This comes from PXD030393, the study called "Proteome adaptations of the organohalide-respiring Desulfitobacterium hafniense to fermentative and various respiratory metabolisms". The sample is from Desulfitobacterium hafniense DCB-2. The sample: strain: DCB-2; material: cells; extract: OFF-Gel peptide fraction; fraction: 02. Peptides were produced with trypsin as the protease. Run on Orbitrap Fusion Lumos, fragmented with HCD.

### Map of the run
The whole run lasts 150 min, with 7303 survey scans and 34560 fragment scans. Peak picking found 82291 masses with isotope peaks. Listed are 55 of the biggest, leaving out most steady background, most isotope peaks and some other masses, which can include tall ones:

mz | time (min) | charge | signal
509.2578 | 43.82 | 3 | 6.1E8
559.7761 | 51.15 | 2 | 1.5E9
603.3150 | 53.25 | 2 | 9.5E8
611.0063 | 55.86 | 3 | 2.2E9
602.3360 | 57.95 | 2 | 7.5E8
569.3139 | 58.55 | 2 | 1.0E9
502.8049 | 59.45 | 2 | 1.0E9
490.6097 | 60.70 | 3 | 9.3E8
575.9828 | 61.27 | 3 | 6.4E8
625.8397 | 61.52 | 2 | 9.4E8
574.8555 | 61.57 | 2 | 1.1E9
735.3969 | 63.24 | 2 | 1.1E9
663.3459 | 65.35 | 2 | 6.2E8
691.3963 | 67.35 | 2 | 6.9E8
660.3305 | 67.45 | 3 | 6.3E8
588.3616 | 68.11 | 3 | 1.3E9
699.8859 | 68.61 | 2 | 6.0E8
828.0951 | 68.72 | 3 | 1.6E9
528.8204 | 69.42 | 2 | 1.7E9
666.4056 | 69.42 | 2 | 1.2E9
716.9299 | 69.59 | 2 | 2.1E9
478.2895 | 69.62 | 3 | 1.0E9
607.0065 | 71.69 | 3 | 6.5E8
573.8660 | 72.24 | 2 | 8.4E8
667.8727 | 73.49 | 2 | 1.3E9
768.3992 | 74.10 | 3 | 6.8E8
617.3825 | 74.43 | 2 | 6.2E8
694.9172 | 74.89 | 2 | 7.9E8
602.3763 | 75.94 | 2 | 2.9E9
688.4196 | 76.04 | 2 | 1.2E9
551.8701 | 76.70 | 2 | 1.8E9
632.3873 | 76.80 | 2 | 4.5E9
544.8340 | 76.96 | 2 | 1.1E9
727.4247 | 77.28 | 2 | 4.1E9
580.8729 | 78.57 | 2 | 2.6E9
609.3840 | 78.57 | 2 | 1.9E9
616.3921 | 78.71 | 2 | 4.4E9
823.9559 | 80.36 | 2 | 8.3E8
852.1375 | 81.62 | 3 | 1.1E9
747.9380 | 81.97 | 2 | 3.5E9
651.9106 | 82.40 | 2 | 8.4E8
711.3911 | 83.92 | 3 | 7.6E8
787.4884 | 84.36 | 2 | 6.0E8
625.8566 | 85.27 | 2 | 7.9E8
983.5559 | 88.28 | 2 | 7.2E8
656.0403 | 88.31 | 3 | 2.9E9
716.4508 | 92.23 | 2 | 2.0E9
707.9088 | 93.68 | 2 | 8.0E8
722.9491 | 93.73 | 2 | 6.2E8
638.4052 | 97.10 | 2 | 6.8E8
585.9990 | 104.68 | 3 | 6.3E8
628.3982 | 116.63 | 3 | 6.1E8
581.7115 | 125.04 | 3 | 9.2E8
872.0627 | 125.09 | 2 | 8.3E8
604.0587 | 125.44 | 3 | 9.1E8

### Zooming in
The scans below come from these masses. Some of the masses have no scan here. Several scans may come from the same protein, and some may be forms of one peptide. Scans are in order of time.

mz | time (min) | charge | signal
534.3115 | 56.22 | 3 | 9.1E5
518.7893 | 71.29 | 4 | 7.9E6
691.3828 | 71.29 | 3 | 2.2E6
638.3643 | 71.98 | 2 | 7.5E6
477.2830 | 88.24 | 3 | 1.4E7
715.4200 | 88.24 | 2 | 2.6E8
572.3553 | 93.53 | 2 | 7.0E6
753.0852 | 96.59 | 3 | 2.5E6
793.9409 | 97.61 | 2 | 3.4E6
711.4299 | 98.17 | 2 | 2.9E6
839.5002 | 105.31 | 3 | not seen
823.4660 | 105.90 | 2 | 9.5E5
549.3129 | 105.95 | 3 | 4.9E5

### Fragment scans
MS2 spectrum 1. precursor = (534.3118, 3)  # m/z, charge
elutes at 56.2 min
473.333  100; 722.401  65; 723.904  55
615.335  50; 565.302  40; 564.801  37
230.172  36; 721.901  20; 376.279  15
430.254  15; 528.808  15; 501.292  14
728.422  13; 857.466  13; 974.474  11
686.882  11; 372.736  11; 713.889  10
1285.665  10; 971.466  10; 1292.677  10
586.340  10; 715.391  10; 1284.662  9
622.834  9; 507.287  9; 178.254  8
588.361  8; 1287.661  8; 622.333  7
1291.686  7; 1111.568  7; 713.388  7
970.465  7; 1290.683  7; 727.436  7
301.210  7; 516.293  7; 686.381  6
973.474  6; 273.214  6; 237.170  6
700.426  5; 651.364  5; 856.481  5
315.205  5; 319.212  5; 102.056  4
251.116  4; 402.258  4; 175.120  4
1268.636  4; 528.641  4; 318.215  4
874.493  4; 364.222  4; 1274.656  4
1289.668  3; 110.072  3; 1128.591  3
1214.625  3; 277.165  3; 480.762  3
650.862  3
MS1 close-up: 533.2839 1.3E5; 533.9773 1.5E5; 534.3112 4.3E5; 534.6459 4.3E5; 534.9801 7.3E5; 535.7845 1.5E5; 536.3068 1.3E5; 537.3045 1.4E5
Peak annotations:
- y1, 376.28
- y2, 473.33
- y2++, 237.17
- y3, 588.36
- y4++, 372.74
- y8++, 586.34
- y9++, 650.86
- b1, 301.21
- b2, 430.25
- b3, 501.29
- b4, 615.34
- b5, 728.42
- b6, 857.47
- b7++, 507.29
- b8, 1128.59
- b8++, 564.80
- y4-NH3, 727.44
- y4-NH3++, 364.22
- y5-NH3, 856.48
- b8-NH3, 1111.57
- a1, 273.21
- a2, 402.26
- a5, 700.43
- p-NH3+++, 528.64
- Imm-E, 102.06
- tag ion, 230.17
- b8++ 13C, 565.30
Best candidate: [TMT6plex]-AEANIERDPK[TMT6plex] - 99%

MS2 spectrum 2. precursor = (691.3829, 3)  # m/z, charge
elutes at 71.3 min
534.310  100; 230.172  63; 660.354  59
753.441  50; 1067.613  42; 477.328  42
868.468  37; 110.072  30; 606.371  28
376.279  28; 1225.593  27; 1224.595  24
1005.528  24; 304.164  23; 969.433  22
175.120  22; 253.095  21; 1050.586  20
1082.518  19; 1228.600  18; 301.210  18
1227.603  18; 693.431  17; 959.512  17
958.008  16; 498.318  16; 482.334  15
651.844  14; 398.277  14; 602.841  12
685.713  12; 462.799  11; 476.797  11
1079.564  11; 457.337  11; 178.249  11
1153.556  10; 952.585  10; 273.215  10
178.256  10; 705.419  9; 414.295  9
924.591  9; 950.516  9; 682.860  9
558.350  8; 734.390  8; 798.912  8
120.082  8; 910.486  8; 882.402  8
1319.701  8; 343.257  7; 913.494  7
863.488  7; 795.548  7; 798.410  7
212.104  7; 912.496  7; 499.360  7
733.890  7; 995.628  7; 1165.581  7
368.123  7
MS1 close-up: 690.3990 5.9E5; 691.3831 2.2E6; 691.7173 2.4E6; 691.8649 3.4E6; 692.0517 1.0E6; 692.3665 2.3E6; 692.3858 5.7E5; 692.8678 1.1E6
Peak annotations:
- y1, 376.28
- y2, 477.33
- y3, 606.37
- y4, 753.44
- y5, 868.47
- y6, 1005.53
- b1, 343.26
- b2, 499.36
- b6, 952.59
- b6++, 476.80
- b7, 1067.61
- b7++, 534.31
- b8++, 602.84
- b9, 1319.70
- b9++, 660.35
- b10++, 733.89
- b11++, 798.41
- b2-NH3, 482.33
- b4-NH3, 693.43
- b7-NH3, 1050.59
- b9-NH3++, 651.84
- a6, 924.59
- p-NH3+++, 685.71
- internal PN, 212.10
- internal DH, 253.10
- internal DHD, 368.12
- Imm-H, 110.07
- Imm-F, 120.08
- tag ion, 230.17
- b10++ 13C, 734.39
- b11++ 13C, 798.91
Best candidate: [TMT6plex]-LRPNIEDHDFETK[TMT6plex] - 99%

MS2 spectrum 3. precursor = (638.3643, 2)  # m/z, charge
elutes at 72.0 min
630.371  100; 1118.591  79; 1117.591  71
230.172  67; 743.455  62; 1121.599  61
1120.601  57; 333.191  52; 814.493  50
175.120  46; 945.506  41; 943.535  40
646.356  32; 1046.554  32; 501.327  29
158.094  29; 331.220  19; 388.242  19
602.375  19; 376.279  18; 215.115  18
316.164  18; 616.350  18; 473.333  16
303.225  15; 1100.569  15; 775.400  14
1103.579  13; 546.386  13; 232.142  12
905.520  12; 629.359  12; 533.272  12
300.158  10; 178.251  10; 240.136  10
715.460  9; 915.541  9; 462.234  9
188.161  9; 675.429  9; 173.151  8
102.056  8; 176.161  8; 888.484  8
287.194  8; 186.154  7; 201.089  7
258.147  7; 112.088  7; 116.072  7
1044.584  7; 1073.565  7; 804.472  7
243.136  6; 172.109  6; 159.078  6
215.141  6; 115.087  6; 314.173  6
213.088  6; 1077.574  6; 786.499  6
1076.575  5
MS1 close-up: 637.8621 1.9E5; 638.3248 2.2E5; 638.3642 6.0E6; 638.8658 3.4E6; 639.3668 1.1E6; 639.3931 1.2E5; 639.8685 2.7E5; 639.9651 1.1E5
Peak annotations:
- y1, 175.12
- y2, 232.14
- y3, 333.19
- y4, 462.23
- y5, 533.27
- y6, 646.36
- y7, 775.40
- y8, 888.48
- y9, 945.51
- b1, 331.22
- b2, 388.24
- b3, 501.33
- b4, 630.37
- b5, 743.46
- b6, 814.49
- b7, 943.54
- b8, 1044.58
- y1-NH3, 158.09
- y2-NH3, 215.12
- y3-NH3, 316.16
- a1, 303.23
- a3, 473.33
- a4, 602.38
- a5, 715.46
- a6, 786.50
- a7, 915.54
- p-H2O++, 629.36
- internal TG, 159.08
- internal AE, 201.09
- internal LE-CO, 215.14
- internal LE, 243.14
- internal GLE, 300.16
- internal ELA, 314.17
- Imm-E, 102.06
- Imm-R-NH3, 112.09
- tag ion, 230.17
Best candidate: [TMT6plex]-TGLELAETGR - 99%

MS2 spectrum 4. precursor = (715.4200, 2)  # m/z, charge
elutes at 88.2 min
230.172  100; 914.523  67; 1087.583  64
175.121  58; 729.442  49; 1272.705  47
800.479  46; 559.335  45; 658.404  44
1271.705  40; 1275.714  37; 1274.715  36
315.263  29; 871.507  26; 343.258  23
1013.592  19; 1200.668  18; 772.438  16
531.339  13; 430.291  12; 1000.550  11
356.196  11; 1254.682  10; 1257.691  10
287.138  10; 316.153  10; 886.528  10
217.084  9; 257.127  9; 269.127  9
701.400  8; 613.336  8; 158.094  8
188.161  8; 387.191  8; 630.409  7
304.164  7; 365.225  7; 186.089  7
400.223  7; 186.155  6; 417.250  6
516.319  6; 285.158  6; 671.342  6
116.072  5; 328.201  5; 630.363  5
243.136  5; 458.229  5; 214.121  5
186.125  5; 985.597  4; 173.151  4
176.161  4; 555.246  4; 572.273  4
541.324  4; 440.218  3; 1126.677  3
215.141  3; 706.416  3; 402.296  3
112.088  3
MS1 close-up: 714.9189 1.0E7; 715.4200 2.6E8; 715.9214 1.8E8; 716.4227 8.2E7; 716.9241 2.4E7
Peak annotations:
- y1, 175.12
- y2, 304.16
- y3, 417.25
- y4, 516.32
- y5, 630.36
- y6, 701.40
- y7, 772.44
- y8, 871.51
- y9, 1000.55
- y10, 1087.58
- b1, 343.26
- b2, 430.29
- b3, 559.34
- b4, 658.40
- b5, 729.44
- b6, 800.48
- b7, 914.52
- b8, 1013.59
- b9, 1126.68
- y1-NH3, 158.09
- y2-NH3, 287.14
- y3-NH3, 400.22
- y5-NH3, 613.34
- b3-H2O, 541.32
- a1, 315.26
- a2, 402.30
- a3, 531.34
- a4, 630.41
- a7, 886.53
- a8, 985.60
- p-H2O++, 706.42
- internal AN, 186.09
- internal NV-CO, 186.13
- internal NV, 214.12
- internal IE-CO, 215.14
- internal SE, 217.08
- internal IE, 243.14
- internal AAN, 257.13
- internal ANV, 285.16
- internal SEV, 316.15
- internal VAAN, 356.20
- internal SEVA, 387.19
- Imm-R-NH3, 112.09
- tag ion, 230.17
Best candidate: [TMT6plex]-ISEVAANVIER - 99%

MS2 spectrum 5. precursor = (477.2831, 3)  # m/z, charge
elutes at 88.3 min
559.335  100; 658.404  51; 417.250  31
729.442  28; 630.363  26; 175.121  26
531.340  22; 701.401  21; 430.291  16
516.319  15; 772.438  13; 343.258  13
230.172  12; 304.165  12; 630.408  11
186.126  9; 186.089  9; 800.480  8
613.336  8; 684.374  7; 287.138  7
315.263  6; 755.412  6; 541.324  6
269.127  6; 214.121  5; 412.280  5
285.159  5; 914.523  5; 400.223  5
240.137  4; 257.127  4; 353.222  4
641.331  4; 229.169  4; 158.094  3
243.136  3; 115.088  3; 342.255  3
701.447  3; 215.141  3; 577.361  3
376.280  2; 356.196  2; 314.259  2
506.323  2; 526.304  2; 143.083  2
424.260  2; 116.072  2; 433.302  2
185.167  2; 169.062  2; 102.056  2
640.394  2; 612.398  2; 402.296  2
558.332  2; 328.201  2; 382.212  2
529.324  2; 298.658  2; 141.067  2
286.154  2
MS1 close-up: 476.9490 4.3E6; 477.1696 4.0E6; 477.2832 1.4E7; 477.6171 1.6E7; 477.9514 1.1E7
Same neutral mass as scan 4, in a different charge state and at about the same time. Recurring here: that scan's b7, y1, y2, y3, y4, y5, y6 and y7.
Peak annotations:
- y1, 175.12
- y2, 304.17
- y3, 417.25
- y4, 516.32
- y5, 630.36
- y6, 701.40
- y7, 772.44
- b1, 343.26
- b2, 430.29
- b3, 559.34
- b4, 658.40
- b5, 729.44
- b6, 800.48
- b7, 914.52
- y1-NH3, 158.09
- y2-H2O, 286.15
- y2-NH3, 287.14
- y3-NH3, 400.22
- y5-NH3, 613.34
- y6-NH3, 684.37
- y7-NH3, 755.41
- b2-H2O, 412.28
- b3-H2O, 541.32
- b4-H2O, 640.39
- a1, 315.26
- a2, 402.30
- a3, 531.34
- a4, 630.41
- a5, 701.45
- internal AA-CO, 115.09
- internal AA, 143.08
- internal AN, 186.09
- internal NV-CO, 186.13
- internal NV, 214.12
- internal IE-CO, 215.14
- internal IE, 243.14
- internal AAN, 257.13
- internal ANV, 285.16
- internal VAAN, 356.20
- Imm-E, 102.06
- tag ion, 230.17
Best candidate: [TMT6plex]-ISEVAANVIER - 99%

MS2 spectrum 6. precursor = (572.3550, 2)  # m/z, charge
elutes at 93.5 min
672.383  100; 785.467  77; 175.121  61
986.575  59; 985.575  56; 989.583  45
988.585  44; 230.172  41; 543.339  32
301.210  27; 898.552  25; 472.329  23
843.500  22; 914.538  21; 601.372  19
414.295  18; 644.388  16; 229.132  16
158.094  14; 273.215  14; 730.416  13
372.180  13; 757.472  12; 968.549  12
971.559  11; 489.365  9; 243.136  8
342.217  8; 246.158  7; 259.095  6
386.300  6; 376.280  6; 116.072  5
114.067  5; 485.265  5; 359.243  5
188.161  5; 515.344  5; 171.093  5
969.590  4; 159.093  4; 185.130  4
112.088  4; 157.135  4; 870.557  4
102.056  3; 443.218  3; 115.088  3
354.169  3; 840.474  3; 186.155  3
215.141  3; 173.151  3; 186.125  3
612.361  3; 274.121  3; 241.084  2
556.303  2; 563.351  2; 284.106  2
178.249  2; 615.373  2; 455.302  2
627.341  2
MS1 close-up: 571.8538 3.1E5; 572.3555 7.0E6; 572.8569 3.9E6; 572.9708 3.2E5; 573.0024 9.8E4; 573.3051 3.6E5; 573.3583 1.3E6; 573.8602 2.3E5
Peak annotations:
- y1, 175.12
- y2, 246.16
- y3, 359.24
- y4, 472.33
- y5, 601.37
- y6, 730.42
- y7, 843.50
- b1, 301.21
- b2, 414.30
- b3, 543.34
- b4, 672.38
- b5, 785.47
- b6, 898.55
- b7, 969.59
- y1-NH3, 158.09
- y2-NH3, 229.13
- y3-NH3, 342.22
- y4-NH3, 455.30
- a1, 273.22
- a2, 386.30
- a3, 515.34
- a4, 644.39
- a5, 757.47
- a6, 870.56
- p-H2O++, 563.35
- internal LA-CO, 157.14
- internal LA, 185.13
- internal IE-CO, 215.14
- internal EE-H2O, 241.08
- internal IE, 243.14
- internal EE, 259.10
- internal IEE-H2O, 354.17
- internal IEE, 372.18
- internal IEEL, 485.27
- Imm-E, 102.06
- Imm-R-NH3, 112.09
- tag ion, 230.17
Best candidate: [TMT6plex]-AIEELLAR - 99%

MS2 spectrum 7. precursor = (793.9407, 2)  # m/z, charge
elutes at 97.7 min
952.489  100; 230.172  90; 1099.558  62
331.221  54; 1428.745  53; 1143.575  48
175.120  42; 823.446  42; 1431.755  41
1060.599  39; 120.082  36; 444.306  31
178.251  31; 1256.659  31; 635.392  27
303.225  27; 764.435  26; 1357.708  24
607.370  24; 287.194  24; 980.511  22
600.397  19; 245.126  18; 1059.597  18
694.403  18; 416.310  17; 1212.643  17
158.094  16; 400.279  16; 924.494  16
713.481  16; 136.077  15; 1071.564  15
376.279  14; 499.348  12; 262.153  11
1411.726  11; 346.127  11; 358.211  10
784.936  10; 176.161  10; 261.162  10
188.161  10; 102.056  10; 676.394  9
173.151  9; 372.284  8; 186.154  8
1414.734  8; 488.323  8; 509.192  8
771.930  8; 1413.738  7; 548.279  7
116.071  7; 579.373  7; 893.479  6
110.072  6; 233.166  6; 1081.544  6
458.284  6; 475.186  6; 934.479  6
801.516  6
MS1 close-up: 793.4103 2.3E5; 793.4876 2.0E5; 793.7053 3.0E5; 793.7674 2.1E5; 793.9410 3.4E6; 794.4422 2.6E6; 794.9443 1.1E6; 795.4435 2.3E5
Peak annotations:
- y1, 175.12
- y2, 262.15
- y4, 488.32
- y5, 635.39
- y6, 764.44
- y7, 893.48
- y8, 980.51
- y9, 1143.58
- y10, 1256.66
- b1, 331.22
- b2, 444.31
- b3, 607.37
- b4, 694.40
- b5, 823.45
- b6, 952.49
- b7, 1099.56
- b8, 1212.64
- y1-NH3, 158.09
- y2-NH3, 245.13
- y3-NH3, 358.21
- b4-H2O, 676.39
- b6-H2O, 934.48
- b7-H2O, 1081.54
- a1, 303.23
- a2, 416.31
- a3, 579.37
- a6, 924.49
- a7, 1071.56
- p-H2O++, 784.94
- internal FL-CO, 233.17
- internal FL, 261.16
- internal SEE, 346.13
- internal YSEE, 509.19
- Imm-E, 102.06
- Imm-F, 120.08
- Imm-Y, 136.08
- tag ion, 230.17
Best candidate: [TMT6plex]-TIYSEEFLLSR - 99%

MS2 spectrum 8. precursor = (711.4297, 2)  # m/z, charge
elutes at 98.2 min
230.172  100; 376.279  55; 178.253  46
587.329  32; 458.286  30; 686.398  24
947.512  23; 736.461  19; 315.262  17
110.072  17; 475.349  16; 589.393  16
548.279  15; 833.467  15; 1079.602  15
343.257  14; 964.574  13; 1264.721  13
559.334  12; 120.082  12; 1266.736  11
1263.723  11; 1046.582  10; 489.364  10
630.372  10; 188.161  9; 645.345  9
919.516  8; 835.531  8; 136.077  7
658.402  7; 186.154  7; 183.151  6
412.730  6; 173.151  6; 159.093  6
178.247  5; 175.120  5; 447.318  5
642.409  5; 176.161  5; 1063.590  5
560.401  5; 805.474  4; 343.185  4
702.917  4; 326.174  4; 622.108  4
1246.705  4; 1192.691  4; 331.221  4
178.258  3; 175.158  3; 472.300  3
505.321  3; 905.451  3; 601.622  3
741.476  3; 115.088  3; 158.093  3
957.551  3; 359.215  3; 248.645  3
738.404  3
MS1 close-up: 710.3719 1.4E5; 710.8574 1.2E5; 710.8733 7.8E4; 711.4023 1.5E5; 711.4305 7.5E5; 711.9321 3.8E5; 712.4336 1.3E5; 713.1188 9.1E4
Peak annotations:
- y1, 376.28
- y2, 475.35
- y3, 589.39
- y4, 736.46
- y5, 835.53
- y6, 964.57
- y7, 1079.60
- b1, 343.26
- b2, 458.29
- b3, 587.33
- b4, 686.40
- b5, 833.47
- b6, 947.51
- b7, 1046.58
- a1, 315.26
- a3, 559.33
- a4, 658.40
- a5, 805.47
- a6, 919.52
- p-NH3++, 702.92
- Imm-F, 120.08
- tag ion, 230.17
Best candidate: [TMT6plex]-IDEVFNVK[TMT6plex] - 99%

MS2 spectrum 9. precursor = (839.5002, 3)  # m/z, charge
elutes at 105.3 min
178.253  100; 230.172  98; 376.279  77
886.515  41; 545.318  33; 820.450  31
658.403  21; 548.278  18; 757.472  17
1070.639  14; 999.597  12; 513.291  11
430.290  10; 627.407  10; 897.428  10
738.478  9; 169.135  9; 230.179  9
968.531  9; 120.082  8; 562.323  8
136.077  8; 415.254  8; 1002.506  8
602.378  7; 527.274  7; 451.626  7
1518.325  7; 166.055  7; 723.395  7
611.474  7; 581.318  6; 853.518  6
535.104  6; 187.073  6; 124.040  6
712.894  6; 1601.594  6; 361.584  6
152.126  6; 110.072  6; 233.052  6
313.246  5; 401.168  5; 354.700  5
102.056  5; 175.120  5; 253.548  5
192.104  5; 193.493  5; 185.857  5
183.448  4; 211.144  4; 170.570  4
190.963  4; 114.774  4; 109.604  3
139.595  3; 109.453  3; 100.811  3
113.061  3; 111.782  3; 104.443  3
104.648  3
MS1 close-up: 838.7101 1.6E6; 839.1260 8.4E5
Peak annotations:
- y1, 376.28
- y2, 527.27
- y4, 723.40
- y5, 820.45
- b2, 430.29
- b3, 545.32
- b4, 658.40
- b5, 757.47
- b6, 886.52
- b7, 999.60
- b8, 1070.64
- internal PTAK[TMT6plex], 627.41
- Imm-E, 102.06
- tag ion, 230.17
Best candidate: [TMT6plex]-SLDLVEIAPTAK[TMT6plex]PPVC[Trioxidation]K[TMT6plex] - 90%

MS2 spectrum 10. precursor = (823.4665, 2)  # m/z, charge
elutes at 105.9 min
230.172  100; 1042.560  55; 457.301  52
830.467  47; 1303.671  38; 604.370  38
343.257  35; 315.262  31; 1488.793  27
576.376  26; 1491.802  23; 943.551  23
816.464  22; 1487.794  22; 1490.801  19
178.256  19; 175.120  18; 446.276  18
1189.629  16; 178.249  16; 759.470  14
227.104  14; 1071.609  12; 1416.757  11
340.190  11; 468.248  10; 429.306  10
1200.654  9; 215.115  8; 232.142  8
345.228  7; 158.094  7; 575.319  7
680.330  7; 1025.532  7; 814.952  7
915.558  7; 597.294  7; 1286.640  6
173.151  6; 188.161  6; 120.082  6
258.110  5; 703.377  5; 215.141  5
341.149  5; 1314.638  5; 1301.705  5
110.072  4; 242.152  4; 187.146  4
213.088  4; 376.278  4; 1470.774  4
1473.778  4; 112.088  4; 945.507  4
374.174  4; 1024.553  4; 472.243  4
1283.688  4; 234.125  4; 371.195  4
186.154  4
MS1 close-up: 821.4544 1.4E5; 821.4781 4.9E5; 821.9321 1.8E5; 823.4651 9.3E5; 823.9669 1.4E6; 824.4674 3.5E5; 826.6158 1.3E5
Peak annotations:
- y1, 175.12
- y2, 232.14
- y3, 345.23
- y4, 446.28
- y5, 575.32
- y6, 703.38
- y7, 816.46
- y8, 945.51
- y9, 1042.56
- y10, 1189.63
- y11, 1303.67
- b1, 343.26
- b2, 457.30
- b3, 604.37
- b5, 830.47
- b6, 943.55
- b7, 1071.61
- b8, 1200.65
- b9, 1301.71
- y1-NH3, 158.09
- y2-NH3, 215.12
- y9-H2O, 1024.55
- y9-NH3, 1025.53
- y11-NH3, 1286.64
- b9-H2O, 1283.69
- a1, 315.26
- a2, 429.31
- a3, 576.38
- a6, 915.56
- p-NH3++, 814.95
- internal TL-CO, 187.15
- internal TL, 215.14
- internal PE, 227.10
- internal LQ, 242.15
- internal QE, 258.11
- internal PEL, 340.19
- internal ELQ, 371.20
- internal FPE, 374.17
- internal PELQ, 468.25
- internal LQET, 472.24
- internal PELQE, 597.29
- Imm-R-NH3, 112.09
- Imm-F, 120.08
- tag ion, 230.17
Best candidate: [TMT6plex]-LNFPELQETLGR - 99%

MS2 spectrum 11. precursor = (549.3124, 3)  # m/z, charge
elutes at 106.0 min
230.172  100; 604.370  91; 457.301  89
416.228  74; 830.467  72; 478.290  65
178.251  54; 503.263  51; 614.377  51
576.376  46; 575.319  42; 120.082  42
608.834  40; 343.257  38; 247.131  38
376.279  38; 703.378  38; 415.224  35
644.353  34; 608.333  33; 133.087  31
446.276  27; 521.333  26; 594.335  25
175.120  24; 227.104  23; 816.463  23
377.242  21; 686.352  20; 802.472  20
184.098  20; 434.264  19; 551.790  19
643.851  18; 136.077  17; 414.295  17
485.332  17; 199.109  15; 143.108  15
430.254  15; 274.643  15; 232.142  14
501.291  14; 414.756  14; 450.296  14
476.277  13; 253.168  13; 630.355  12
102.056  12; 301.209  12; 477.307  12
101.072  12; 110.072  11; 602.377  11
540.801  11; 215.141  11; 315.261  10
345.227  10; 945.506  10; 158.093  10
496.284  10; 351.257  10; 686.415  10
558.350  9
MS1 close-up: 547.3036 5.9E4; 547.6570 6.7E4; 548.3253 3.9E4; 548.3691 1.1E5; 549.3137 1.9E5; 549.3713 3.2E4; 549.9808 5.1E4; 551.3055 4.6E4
The same neutral mass as scan 10, at another charge and at about the same time. Shared peaks include that scan's y1, y2, y3, y4, y5, y6, y7 and y8.
Peak annotations:
- y1, 175.12
- y2, 232.14
- y3, 345.23
- y4, 446.28
- y5, 575.32
- y6, 703.38
- y7, 816.46
- y8, 945.51
- b1, 343.26
- b2, 457.30
- b3, 604.37
- b5, 830.47
- y1-NH3, 158.09
- y6-NH3, 686.35
- a1, 315.26
- a3, 576.38
- a5, 802.47
- Imm-Q, 101.07
- Imm-E, 102.06
- Imm-F, 120.08
- tag ion, 230.17
Best candidate: [TMT6plex]-LNFPELQETLGR - 99%

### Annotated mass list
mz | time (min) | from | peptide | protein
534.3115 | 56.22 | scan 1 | [TMT6plex]-AEANIERDPK[TMT6plex] | infC
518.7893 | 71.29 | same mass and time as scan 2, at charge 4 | [TMT6plex]-LRPNIEDHDFETK[TMT6plex] | infC
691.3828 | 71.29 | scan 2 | [TMT6plex]-LRPNIEDHDFETK[TMT6plex] | infC
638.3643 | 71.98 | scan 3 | [TMT6plex]-TGLELAETGR | Stage 0 sporulation protein A homolog (B8FSQ3)
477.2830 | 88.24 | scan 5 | [TMT6plex]-ISEVAANVIER | Asp23/Gls24 family envelope stress response protein (B8FS66)
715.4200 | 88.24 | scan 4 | [TMT6plex]-ISEVAANVIER | Asp23/Gls24 family envelope stress response protein (B8FS66)
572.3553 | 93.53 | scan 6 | [TMT6plex]-AIEELLAR | Stage 0 sporulation protein A homolog (B8FSQ3)
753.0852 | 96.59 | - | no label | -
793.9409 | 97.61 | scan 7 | [TMT6plex]-TIYSEEFLLSR | AAA ATPase (B8FUX9)
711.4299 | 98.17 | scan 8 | [TMT6plex]-IDEVFNVK[TMT6plex] | Stage 0 sporulation protein A homolog (B8FSQ3)
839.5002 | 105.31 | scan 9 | [TMT6plex]-SLDLVEIAPTAK[TMT6plex]PPVC[Trioxidation]K[TMT6plex] | infC
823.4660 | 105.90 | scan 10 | [TMT6plex]-LNFPELQETLGR | AAA ATPase (B8FUX9)
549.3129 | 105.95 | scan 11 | [TMT6plex]-LNFPELQETLGR | AAA ATPase (B8FUX9)

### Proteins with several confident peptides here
- Scans 1, 2 and 9: 3 peptides of Translation initiation factor IF-3 (infC, B8FZK0). These scans cover residues 69-85, 117-129 and 173-182 of its 198 residues.
- Scans 3, 6 and 8: 3 peptides of Stage 0 sporulation protein A homolog (Dhaf_2231, B8FSQ3). These scans cover residues 37-46, 105-112 and 203-210 of its 226 residues.
- Scans 7, 10 and 11: 2 peptides of AAA ATPase (Dhaf_0558, B8FUX9). These scans cover residues 144-154 and 246-257 of its 333 residues.